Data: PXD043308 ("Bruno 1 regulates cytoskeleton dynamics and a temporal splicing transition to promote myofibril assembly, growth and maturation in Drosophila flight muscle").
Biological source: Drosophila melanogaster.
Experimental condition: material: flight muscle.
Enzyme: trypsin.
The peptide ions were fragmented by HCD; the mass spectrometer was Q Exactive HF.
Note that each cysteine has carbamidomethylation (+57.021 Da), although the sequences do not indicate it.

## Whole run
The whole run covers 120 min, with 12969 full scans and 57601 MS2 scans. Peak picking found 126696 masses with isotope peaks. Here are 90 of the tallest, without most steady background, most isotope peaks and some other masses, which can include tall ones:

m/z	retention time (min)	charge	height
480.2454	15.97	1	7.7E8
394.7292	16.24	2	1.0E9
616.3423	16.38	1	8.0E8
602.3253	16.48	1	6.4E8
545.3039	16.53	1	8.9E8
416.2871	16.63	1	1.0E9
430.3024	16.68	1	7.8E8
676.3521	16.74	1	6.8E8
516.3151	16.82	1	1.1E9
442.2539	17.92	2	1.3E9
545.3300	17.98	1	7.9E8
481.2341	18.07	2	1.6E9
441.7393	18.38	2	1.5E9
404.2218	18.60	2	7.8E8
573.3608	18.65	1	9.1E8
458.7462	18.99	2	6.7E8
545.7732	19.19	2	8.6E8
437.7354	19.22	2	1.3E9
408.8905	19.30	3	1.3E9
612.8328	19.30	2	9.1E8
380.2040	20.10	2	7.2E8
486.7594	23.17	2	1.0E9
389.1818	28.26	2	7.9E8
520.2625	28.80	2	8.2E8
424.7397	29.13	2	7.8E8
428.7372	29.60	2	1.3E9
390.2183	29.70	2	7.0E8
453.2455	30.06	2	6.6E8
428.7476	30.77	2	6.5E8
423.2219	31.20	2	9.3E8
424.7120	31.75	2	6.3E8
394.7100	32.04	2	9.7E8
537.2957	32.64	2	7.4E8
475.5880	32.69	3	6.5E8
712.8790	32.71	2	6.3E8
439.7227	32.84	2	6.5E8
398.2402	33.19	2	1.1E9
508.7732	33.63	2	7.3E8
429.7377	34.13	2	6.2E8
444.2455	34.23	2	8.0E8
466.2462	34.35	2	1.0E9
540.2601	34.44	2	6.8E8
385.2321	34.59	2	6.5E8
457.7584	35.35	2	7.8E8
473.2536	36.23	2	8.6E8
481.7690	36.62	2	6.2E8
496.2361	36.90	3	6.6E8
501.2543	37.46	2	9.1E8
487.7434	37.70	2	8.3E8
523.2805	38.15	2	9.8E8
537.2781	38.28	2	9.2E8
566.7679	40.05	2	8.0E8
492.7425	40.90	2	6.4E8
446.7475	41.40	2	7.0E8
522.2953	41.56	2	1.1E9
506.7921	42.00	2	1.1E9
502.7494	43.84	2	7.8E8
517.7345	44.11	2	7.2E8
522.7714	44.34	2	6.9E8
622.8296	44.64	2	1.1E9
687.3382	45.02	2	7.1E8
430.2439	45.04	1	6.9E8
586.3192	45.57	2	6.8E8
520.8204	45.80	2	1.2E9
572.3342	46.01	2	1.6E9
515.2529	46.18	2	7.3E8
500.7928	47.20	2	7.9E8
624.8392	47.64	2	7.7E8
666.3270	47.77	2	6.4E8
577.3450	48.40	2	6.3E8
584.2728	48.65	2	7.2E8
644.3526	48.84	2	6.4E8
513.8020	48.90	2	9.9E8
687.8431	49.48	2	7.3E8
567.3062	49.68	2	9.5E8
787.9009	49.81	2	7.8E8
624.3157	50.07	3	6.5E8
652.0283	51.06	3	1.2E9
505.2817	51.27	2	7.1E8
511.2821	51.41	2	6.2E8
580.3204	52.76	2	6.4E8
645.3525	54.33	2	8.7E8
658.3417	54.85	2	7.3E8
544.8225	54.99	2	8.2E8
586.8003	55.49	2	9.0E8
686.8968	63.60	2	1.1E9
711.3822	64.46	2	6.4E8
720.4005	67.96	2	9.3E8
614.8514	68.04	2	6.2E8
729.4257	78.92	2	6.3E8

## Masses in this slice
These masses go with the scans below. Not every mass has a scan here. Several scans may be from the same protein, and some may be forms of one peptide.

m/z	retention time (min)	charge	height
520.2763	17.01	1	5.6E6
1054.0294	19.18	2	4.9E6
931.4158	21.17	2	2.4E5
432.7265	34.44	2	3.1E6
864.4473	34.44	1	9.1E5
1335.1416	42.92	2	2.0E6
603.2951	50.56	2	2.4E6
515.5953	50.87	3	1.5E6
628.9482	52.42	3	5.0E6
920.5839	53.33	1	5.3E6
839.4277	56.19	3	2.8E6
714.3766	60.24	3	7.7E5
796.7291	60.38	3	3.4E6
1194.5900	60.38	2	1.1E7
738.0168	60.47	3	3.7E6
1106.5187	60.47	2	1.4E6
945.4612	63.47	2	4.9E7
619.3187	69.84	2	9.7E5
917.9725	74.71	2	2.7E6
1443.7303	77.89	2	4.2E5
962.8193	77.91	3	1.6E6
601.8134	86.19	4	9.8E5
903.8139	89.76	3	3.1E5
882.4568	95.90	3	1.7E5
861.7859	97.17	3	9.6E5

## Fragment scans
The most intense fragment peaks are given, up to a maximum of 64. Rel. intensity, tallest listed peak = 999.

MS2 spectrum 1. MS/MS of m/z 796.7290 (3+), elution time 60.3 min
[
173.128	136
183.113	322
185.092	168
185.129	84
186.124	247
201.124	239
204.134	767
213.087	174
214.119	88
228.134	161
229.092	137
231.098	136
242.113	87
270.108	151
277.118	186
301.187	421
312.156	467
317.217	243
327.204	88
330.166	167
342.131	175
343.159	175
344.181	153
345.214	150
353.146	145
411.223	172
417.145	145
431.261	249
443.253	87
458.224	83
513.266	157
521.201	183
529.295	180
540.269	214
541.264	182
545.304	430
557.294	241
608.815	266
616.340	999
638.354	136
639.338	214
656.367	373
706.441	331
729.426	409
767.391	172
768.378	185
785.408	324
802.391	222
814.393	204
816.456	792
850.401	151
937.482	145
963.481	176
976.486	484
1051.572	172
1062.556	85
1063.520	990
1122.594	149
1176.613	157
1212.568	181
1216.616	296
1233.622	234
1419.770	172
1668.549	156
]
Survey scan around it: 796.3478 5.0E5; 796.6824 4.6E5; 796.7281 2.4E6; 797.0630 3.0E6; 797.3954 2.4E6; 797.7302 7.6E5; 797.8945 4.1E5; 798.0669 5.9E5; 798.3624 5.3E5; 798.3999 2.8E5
Top candidate: VTELNVEPDGTGLSCSLANNIGK
Probability correct: 99%
Protein: Peroxiredoxin-5 (Prx5, Q960M4)
Explained peaks:
173.128,a2
183.113,b2-18
185.092,int(PD-28)
185.129,int(LA)
186.124,y2-18
201.124,b2
204.134,y2
213.087,int(PD)
214.119,int(NV)
228.134,int(LN)
229.092,int(NN)
231.098,int(TE)
270.108,int(PDG)
312.156,b3-18
317.217,y3
327.204,int(LNV)
330.166,b3
342.131,int(EPD)
343.159,int(NVE)
344.181,int(TEL)
431.261,y4
443.253,b4
458.224,int(TELN)
529.295,a5
540.269,b5-17
541.264,int(PDGTGL)
545.304,y5
557.294,b5
616.340,y6
638.354,b6-18
639.338,b6-17
656.367,b6
729.426,y7
767.391,b7-18
768.378,b7-17
785.408,b7
802.391,y16^2+
816.456,y8
976.486,y9
1063.520,y10
1176.613,y11
1212.568,b12
1233.622,y12

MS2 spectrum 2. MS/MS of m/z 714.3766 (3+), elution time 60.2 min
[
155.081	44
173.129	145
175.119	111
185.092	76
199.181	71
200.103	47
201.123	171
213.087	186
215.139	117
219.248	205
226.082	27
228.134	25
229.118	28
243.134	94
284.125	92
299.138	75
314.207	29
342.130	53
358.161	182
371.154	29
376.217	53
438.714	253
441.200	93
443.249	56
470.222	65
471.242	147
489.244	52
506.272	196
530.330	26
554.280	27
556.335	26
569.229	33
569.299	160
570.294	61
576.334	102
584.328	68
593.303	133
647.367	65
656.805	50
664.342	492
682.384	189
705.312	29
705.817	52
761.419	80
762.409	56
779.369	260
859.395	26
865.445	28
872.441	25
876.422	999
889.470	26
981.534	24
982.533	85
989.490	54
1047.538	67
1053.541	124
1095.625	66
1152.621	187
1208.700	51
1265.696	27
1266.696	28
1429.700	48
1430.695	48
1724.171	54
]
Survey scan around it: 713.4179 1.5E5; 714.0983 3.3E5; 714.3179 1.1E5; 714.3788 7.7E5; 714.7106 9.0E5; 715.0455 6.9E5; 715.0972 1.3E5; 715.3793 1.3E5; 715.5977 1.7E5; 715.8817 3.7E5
Top candidate: LEDLIKPDEVLPDASPAYR
Probability correct: 99%
Protein: RE51958p (CG6045, Q86NS1)
Explained peaks:
175.119,y1
185.092,int(SP)
201.123,int(DL-28)
213.087,int(PD)
215.139,a2
229.118,int(DL)
243.134,b2
284.125,int(PDA)
342.130,int(PDE)
358.161,b3
371.154,int(PDAS)
438.714,y8^2+
441.200,int(PDEV)
443.249,a4
470.222,int(KPDE)
471.242,b4
489.244,y4-17
506.272,y4
554.280,int(PDEVL)
556.335,a5
584.328,b5
593.303,y5
664.342,y6
779.369,y7
859.395,y8-17
876.422,y8
1053.541,b9
1152.621,b10
1265.696,b11
1266.696,b11 isotope
1429.700,y13
1430.695,y13 isotope

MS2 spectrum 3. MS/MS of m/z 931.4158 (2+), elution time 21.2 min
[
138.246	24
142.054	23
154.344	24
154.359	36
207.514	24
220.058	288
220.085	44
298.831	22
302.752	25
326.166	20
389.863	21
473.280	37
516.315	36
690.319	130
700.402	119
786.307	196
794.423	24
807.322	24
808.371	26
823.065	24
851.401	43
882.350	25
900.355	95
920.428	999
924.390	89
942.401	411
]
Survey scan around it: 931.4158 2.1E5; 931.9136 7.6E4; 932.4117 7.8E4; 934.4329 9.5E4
Top candidate: none found

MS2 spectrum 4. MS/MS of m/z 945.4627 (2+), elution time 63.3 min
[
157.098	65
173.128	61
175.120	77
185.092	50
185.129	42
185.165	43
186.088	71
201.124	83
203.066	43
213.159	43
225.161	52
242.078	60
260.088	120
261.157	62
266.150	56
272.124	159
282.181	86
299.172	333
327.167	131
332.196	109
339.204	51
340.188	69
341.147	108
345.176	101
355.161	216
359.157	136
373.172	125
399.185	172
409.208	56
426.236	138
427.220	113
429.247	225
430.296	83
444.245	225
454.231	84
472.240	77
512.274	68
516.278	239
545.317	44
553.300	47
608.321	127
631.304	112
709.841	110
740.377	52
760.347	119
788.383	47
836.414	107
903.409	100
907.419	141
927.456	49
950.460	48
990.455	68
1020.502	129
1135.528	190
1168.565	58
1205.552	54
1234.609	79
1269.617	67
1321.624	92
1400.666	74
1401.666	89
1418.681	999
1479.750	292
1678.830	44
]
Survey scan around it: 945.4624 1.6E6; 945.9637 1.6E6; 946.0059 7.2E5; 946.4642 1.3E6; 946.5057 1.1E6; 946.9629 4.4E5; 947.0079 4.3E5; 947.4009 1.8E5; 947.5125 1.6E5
Top candidate: VGDSLPSVDLFEDSPANK
Probability correct: 99%
Protein: Peroxiredoxin-5 (Prx5, Q960M4)
Explained peaks:
157.098,b2
173.128,int(SL-28)
185.092,int(PS)
186.088,int(AN)
201.124,int(SL)
203.066,int(DS)
242.078,int(GDS-18)
260.088,int(GDS)
261.157,y2
272.124,b3
332.196,y3
341.147,b4-18
359.157,b4
373.172,int(GDSL)
399.185,int(PSVD)
429.247,y4
444.245,a5
454.231,b5-18
472.240,b5
512.274,int(PSVDL)
516.278,y5
631.304,y6
709.841,y13^2+
760.347,y7
907.419,y8
1020.502,y9
1135.528,y10
1234.609,y11
1321.624,y12
1400.666,y13-18
1401.666,y13-17
1418.681,y13

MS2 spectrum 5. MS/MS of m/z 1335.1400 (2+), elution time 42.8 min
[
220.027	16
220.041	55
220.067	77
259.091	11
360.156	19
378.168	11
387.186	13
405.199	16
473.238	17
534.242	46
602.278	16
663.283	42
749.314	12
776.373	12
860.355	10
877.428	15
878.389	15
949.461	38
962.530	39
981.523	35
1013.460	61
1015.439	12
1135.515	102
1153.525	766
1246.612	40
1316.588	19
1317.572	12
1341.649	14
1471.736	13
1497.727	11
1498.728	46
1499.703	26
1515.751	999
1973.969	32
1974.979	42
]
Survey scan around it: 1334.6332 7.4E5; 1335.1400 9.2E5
Top candidate: no peptide assigned

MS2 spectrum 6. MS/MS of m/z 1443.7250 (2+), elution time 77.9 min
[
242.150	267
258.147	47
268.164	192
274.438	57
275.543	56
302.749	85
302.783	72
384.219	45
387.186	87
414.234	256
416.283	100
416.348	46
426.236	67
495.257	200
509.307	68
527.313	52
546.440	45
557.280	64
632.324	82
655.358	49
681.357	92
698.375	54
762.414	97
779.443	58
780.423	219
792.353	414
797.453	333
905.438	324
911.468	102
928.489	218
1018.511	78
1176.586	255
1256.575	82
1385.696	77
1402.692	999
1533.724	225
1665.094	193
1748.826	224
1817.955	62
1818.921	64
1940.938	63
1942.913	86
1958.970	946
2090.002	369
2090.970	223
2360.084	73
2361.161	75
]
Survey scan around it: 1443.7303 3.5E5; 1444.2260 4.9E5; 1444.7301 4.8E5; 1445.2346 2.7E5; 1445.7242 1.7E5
Top candidate: ATLQIGNVMPLSQMPEGTIICNLEEK
Probability correct: 99%
Protein: Large ribosomal subunit protein uL2 (RpL8, Q9V3G1)
Explained peaks:
242.150,int(LQ)
258.147,y2-18
268.164,b3-18
387.186,y3-18
414.234,b4
426.236,int(PLSQ)
509.307,b5-18
527.313,b5
632.324,y5
681.357,b7-17
698.375,b7
779.443,b8-18
780.423,b8-17
792.353,y6
797.453,b8
905.438,y7
911.468,b9-17
928.489,b9
1018.511,y8
1176.586,y10
1402.692,y12
1533.724,y13
1748.826,y15
1940.938,y17-18
1958.970,y17
2090.002,y18
2360.084,y21

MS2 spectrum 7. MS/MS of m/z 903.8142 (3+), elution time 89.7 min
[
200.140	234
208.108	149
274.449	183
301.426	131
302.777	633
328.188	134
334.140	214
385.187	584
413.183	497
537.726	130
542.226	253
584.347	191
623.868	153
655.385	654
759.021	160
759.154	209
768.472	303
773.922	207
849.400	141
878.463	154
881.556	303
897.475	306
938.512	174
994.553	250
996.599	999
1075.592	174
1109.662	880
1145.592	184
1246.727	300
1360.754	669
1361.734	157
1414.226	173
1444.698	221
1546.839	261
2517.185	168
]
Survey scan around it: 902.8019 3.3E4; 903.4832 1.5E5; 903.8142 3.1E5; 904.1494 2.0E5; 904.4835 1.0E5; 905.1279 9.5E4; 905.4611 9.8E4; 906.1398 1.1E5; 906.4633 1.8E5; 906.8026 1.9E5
Top candidate: QPGFEYLDVLWNHIDLIANVPVR with an M+1 precursor
Probability correct: 90%
Protein: RE51958p (CG6045, Q86NS1)
Explained peaks:
208.108,b2-18
328.188,int(LDV)
334.140,int(GFE)
413.183,b4-17
542.226,b5-17
584.347,y5
623.868,y11^2+
655.385,y6
768.472,y7
773.922,y13^2+
881.556,y8
897.475,parent-18^3+
996.599,y9
1075.592,y18^2+
1109.662,y10
1246.727,y11
1360.754,y12
1444.698,b12-18
1546.839,y13

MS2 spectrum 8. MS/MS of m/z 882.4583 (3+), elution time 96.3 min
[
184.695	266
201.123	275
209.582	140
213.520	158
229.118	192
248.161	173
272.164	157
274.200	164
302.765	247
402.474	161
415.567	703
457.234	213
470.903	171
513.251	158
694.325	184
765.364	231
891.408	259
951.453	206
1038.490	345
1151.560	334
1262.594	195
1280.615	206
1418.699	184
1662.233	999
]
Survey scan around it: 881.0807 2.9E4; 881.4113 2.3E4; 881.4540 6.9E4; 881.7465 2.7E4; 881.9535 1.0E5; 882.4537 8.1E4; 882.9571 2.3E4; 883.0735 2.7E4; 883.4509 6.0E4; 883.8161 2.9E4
Top candidate: unassigned

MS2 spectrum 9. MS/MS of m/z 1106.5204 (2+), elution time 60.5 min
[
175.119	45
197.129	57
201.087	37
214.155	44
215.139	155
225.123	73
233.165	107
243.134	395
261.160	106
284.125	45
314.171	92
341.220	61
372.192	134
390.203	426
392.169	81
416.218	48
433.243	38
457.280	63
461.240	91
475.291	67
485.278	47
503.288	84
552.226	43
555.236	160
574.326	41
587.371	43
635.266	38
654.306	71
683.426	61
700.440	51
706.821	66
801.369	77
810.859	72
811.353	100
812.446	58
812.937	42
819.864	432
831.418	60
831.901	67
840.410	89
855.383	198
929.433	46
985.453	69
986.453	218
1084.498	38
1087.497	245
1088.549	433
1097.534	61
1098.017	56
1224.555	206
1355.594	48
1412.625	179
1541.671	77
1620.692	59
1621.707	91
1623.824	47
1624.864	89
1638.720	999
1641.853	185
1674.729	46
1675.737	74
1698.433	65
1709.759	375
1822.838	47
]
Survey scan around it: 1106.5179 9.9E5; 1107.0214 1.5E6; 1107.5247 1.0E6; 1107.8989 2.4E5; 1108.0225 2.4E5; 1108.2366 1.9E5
Top candidate: ELFIAPEGMHTGQFVYCGR
Probability correct: 99%
Protein: Large ribosomal subunit protein uL2 (RpL8, Q9V3G1)
Explained peaks:
175.119,y1
215.139,a2
225.123,b2-18
233.165,int(LF-28)
243.134,b2
261.160,int(LF)
284.125,int(PEG)
372.192,b3-18
390.203,b3
392.169,y3
475.291,a4
485.278,b4-18
503.288,b4
552.226,int(PEGMH)
555.236,y4
574.326,b5
654.306,y5
706.821,y12^2+
801.369,y6
810.859,y14-18^2+
811.353,y14-17^2+
819.864,y14^2+
855.383,y15^2+
929.433,y7
985.453,y17^2+
986.453,y8
1087.497,y9
1098.017,parent-17^2+
1224.555,y10
1355.594,y11
1412.625,y12
1541.671,y13
1620.692,y14-18
1621.707,y14-17
1638.720,y14
1709.759,y15
1822.838,y16

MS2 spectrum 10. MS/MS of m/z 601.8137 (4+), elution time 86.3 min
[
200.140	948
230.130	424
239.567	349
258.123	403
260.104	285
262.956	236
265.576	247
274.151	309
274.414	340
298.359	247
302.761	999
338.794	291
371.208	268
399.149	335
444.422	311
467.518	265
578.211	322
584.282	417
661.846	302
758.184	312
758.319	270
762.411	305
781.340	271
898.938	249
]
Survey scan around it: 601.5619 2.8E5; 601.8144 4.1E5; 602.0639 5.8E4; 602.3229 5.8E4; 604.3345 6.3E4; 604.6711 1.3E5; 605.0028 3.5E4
Top candidate: no reliable match

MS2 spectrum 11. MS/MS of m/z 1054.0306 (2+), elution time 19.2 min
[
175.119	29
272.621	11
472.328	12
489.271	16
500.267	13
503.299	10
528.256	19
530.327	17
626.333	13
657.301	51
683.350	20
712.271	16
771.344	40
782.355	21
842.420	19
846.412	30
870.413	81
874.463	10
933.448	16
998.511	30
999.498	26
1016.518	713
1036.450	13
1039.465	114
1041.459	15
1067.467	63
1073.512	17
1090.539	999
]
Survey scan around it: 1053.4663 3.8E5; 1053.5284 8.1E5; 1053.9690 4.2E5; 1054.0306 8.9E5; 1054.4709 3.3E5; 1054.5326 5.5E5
Top candidate: no peptide assigned

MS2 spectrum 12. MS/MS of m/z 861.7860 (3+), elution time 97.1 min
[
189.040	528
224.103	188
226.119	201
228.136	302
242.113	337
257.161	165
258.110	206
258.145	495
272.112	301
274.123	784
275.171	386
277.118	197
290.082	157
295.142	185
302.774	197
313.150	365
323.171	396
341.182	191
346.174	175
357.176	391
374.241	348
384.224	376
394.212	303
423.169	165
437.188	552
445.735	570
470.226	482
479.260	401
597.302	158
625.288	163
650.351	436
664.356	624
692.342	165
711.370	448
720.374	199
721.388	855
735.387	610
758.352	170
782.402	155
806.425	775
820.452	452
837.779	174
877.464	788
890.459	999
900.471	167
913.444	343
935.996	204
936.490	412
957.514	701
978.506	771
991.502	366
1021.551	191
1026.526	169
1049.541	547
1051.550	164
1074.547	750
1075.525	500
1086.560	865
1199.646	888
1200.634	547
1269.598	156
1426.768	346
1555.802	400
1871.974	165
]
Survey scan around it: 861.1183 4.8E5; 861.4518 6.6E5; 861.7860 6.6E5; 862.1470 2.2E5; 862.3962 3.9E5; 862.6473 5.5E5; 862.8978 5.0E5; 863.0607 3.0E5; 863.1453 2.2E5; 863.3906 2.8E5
Top candidate: APGSVEGIAMIENIIEHVAFEVQK with an M+2 precursor
Probability correct: 99%
Protein: RE51958p (CG6045, Q86NS1)
Explained peaks:
224.103,int(PGS-18)
226.119,b3
242.113,int(PGS)
257.161,y2-18
258.145,y2-17
275.171,y2
295.142,b4-18
313.150,b4
341.182,int(PGSV)
357.176,int(IEN)
374.241,y3
394.212,b5-18
470.226,int(PGSVE)
479.260,y8^2+
650.351,y5
711.370,b8
721.388,y6
782.402,b9
820.452,y7
900.471,y15^2+
913.444,b10
935.996,y16^2+
936.490,y16^2+ isotope
957.514,y8
1026.526,b11
1086.560,y9
1199.646,y10
1269.598,b13
1426.768,y12
1555.802,y13

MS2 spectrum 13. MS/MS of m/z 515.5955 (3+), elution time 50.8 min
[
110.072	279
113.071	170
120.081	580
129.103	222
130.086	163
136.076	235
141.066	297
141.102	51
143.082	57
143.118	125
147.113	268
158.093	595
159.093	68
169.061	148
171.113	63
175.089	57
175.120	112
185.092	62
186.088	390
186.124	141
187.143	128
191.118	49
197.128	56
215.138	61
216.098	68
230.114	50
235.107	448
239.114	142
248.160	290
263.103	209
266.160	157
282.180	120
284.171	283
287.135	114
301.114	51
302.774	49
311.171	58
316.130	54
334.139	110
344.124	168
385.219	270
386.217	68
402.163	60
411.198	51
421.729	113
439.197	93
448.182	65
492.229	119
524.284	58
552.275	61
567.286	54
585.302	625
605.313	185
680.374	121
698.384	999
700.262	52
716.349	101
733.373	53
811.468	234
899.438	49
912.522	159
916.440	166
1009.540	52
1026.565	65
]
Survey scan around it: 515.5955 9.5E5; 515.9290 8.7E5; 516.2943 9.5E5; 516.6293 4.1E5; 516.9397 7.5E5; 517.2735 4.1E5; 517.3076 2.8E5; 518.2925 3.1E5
Top candidate: NADFANTIIAETHK
Probability correct: 99%
Protein: Inorganic pyrophosphatase (Nurf-38, O77460)
Explained peaks:
110.072,immonium H
120.081,immonium F
129.103,y1-18
130.086,y1-17
147.113,y1
158.093,a2
169.061,b2-17
186.088,b2
187.143,int(TI-28)
197.128,int(TI-18)
215.138,int(TI)
216.098,int(NT)
235.107,int(DF-28)
239.114,int(TH)
263.103,int(DF)
266.160,y2-18
284.171,y2
287.135,int(ANT)
301.114,b3
334.139,int(ADF)
385.219,y3
439.197,int(AETH)
448.182,b4
567.286,y5-18
585.302,y5
680.374,y6-18
698.384,y6
811.468,y7
912.522,y8
1009.540,y9-17
1026.565,y9

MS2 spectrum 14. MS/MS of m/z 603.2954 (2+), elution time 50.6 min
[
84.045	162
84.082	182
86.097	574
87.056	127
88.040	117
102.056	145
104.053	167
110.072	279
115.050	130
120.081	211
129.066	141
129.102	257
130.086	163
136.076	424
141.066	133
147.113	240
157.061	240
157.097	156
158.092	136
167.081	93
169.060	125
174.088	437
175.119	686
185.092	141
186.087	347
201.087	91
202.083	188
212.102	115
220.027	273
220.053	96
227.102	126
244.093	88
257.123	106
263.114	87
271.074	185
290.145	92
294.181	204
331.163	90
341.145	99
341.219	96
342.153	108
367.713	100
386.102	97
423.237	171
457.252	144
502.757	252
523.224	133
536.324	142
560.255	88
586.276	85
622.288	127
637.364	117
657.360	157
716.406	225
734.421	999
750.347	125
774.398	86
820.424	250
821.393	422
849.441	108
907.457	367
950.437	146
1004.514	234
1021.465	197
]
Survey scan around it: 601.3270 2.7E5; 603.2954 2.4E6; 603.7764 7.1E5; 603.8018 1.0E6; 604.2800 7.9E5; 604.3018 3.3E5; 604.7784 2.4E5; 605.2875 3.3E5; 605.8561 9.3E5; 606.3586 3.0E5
Top candidate: NSPSYSLYFK
Probability correct: 99%
Protein: Inorganic pyrophosphatase (Nurf-38, O77460)
Explained peaks:
84.082,immonium K-17
86.097,immonium L/I
87.056,a1
120.081,immonium F
129.102,y1-18
130.086,y1-17
136.076,immonium Y
147.113,y1
174.088,a2
202.083,b2
294.181,y2
502.757,y8^2+
657.360,y5
820.424,y6
907.457,y7
1004.514,y8

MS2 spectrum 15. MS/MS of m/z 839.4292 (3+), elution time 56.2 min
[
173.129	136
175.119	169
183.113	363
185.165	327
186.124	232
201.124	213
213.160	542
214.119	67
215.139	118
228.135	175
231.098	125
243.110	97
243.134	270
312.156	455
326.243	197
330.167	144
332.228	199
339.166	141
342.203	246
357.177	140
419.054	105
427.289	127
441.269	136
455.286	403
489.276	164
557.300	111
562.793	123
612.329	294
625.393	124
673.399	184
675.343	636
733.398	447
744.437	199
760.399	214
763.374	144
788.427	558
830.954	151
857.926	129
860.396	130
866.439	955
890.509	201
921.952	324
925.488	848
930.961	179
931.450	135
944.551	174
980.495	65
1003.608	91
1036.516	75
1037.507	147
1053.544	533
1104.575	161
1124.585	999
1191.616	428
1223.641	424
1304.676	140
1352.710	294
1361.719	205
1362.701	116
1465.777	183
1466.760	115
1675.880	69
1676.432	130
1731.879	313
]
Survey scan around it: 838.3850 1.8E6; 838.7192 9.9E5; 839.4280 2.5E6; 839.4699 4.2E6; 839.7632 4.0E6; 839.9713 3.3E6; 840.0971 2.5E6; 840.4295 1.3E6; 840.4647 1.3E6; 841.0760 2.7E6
Against scan 1, the neutral mass is about 128.10 Da heavier. The peaks in common include that scan's b2 and b3. Shifted by that mass: scan 1's y2 to 332.228 (y3 here), y5 to 673.399 (y6 here), y6 to 744.437 (y7 here), y8 to 944.551 (y9 here), y9 to 1104.575 (y10 here).
Top candidate: VTELNVEPDGTGLSCSLANNIGKK
Probability correct: 99%
Protein: Peroxiredoxin-5 (Prx5, Q960M4)
Explained peaks:
173.129,a2
183.113,b2-18
201.124,b2
312.156,b3-18
330.167,b3
332.228,y3
339.166,int(ELN-18)
357.177,int(ELN)
673.399,y6
744.437,y7
760.399,y15^2+
857.926,y17-17^2+
866.439,y17^2+
921.952,y18-18^2+
930.961,y18^2+
944.551,y9
980.495,y19^2+
1037.507,y20^2+
1104.575,y10
1191.616,y11
1361.719,y13
1731.879,y17

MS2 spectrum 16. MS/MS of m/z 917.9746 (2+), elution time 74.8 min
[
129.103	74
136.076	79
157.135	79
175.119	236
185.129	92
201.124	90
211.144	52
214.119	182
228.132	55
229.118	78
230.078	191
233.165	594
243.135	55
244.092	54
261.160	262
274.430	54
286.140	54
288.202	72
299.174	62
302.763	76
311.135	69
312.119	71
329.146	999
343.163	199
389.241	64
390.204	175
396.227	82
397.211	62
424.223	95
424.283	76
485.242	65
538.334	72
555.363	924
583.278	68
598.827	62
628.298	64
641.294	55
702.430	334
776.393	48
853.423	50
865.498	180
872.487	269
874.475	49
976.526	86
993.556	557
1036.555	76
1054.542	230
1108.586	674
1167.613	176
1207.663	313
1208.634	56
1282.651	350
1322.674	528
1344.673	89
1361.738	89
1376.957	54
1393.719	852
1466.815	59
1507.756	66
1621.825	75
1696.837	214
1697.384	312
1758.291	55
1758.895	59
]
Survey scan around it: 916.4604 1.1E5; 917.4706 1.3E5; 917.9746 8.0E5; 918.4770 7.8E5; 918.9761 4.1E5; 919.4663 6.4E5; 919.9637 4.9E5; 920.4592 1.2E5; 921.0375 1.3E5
Top candidate: VNDIADVDQYFPGLLR
Probability correct: 99%
Protein: Inorganic pyrophosphatase (Nurf-38, O77460)
Explained peaks:
136.076,immonium Y
157.135,int(IA-28)
175.119,y1
185.129,int(IA)
201.124,int(DI-28)
214.119,b2
229.118,int(DI)
230.078,int(ND)
244.092,int(DQ)
286.140,int(ADV)
288.202,y2
311.135,b3-18
312.119,b3-17
329.146,b3
343.163,int(NDI)
424.223,b4-18
538.334,y5-17
555.363,y5
628.298,b6
702.430,y6
865.498,y7
976.526,y8-17
993.556,y8
1108.586,y9
1207.663,y10
1322.674,y11
1393.719,y12
1621.825,y14

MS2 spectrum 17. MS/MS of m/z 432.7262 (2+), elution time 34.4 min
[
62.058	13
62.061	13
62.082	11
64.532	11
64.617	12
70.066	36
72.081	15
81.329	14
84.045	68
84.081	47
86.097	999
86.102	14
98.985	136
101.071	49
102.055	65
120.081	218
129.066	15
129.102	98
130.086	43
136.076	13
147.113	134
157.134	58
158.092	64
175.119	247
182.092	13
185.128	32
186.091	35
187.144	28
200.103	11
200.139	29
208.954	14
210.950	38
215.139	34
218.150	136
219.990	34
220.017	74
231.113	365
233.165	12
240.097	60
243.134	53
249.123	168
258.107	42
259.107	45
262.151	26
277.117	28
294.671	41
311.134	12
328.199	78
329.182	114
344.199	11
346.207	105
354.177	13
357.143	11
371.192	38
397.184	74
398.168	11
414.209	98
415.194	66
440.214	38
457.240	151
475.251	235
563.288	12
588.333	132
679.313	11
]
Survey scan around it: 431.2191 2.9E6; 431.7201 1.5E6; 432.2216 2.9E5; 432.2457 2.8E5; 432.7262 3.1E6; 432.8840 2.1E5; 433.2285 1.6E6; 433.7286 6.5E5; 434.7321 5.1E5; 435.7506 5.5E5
Top candidate: EFLEQAK
Probability correct: 98%
Protein: cAMP-dependent protein kinase catalytic subunit 1 (Pka-C1, P12370)
Explained peaks:
84.045,immonium E-18
84.081,immonium K-17
86.097,immonium L/I
101.071,immonium Q
102.055,a1
120.081,immonium F
129.102,y1-18
130.086,y1-17
147.113,y1
200.103,int(QA)
200.139,y2-18
215.139,int(LE-28)
218.150,y2
240.097,int(EQ-18)
243.134,int(LE)
249.123,a2
258.107,int(EQ)
259.107,b2-18
277.117,b2
294.671,y5^2+
328.199,y3-18
329.182,y3-17
346.207,y3
371.192,int(LEQ)
457.240,y4-18
475.251,y4
588.333,y5

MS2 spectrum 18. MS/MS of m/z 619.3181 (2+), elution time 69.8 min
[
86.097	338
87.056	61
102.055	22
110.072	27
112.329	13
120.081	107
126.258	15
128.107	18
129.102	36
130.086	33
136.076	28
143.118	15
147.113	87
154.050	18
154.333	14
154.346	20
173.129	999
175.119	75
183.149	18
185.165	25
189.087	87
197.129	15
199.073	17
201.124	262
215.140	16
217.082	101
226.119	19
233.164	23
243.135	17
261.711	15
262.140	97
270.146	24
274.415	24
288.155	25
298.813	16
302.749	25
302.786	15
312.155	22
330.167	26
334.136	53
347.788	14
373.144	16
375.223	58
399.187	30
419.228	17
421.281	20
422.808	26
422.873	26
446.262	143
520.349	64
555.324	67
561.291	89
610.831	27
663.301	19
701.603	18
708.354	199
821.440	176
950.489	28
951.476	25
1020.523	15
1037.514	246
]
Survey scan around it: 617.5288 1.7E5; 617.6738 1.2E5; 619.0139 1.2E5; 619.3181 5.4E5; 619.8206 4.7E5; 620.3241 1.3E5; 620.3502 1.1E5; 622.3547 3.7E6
Top candidate: SLSELFDALDK
Probability correct: 99%
Protein: RE51958p (CG6045, Q86NS1)
Explained peaks:
86.097,immonium L/I
102.055,immonium E
120.081,immonium F
129.102,y1-18
130.086,y1-17
147.113,y1
173.129,a2
189.087,int(SE-28)
199.073,int(SE-18)
201.124,b2
215.140,int(EL-28)
217.082,int(SE)
243.135,int(EL)
262.140,y2
270.146,b3-18
288.155,b3
312.155,int(LSE-18)
330.167,int(LSE)
375.223,y3
399.187,b4-18
446.262,y4
561.291,y5
708.354,y6
821.440,y7
950.489,y8
1037.514,y9

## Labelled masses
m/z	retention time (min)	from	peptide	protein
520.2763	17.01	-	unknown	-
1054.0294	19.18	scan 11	unknown	-
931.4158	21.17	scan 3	unknown	-
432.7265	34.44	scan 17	EFLEQAK	Pka-C1
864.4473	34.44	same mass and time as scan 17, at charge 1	EFLEQAK	Pka-C1
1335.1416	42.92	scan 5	unknown	-
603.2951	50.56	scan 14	NSPSYSLYFK	Nurf-38
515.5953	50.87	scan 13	NADFANTIIAETHK	Nurf-38
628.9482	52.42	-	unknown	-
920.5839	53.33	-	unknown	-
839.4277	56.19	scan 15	VTELNVEPDGTGLSCSLANNIGKK	Prx5
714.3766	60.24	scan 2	LEDLIKPDEVLPDASPAYR	RE51958p (Q86NS1)
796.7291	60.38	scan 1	VTELNVEPDGTGLSCSLANNIGK	Prx5
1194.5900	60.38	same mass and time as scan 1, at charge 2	VTELNVEPDGTGLSCSLANNIGK	Prx5
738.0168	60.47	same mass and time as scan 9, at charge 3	ELFIAPEGMHTGQFVYCGR	RpL8
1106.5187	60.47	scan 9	ELFIAPEGMHTGQFVYCGR	RpL8
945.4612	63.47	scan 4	VGDSLPSVDLFEDSPANK	Prx5
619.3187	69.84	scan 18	SLSELFDALDK	RE51958p (Q86NS1)
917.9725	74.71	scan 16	VNDIADVDQYFPGLLR	Nurf-38
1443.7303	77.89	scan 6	ATLQIGNVMPLSQMPEGTIICNLEEK	RpL8
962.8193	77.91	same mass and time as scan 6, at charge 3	ATLQIGNVMPLSQMPEGTIICNLEEK	RpL8
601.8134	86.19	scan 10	unknown	-
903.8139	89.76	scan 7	QPGFEYLDVLWNHIDLIANVPVR with an M+1 precursor	RE51958p (Q86NS1)
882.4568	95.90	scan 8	unknown	-
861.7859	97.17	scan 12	APGSVEGIAMIENIIEHVAFEVQK with an M+2 precursor	RE51958p (Q86NS1)

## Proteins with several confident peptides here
- Scans 1, 4 and 15: 3 peptides of Peroxiredoxin-5 (Prx5, Q960M4). These scans cover residues 37-54 and 167-190 of its 190 residues.
- Scans 2, 7, 12 and 18: 4 peptides of RE51958p (CG6045, Q86NS1). These scans cover residues 209-219, 287-309, 456-474 and 876-899 of its 1254 residues.
- Scans 6 and 9: 2 peptides of Large ribosomal subunit protein uL2 (RpL8, Q9V3G1). These scans cover residues 74-92 and 94-119 of its 256 residues.
- Scans 13, 14 and 16: 3 peptides of Inorganic pyrophosphatase (Nurf-38, O77460). These scans cover residues 61-70, 219-234 and 262-275 of its 338 residues.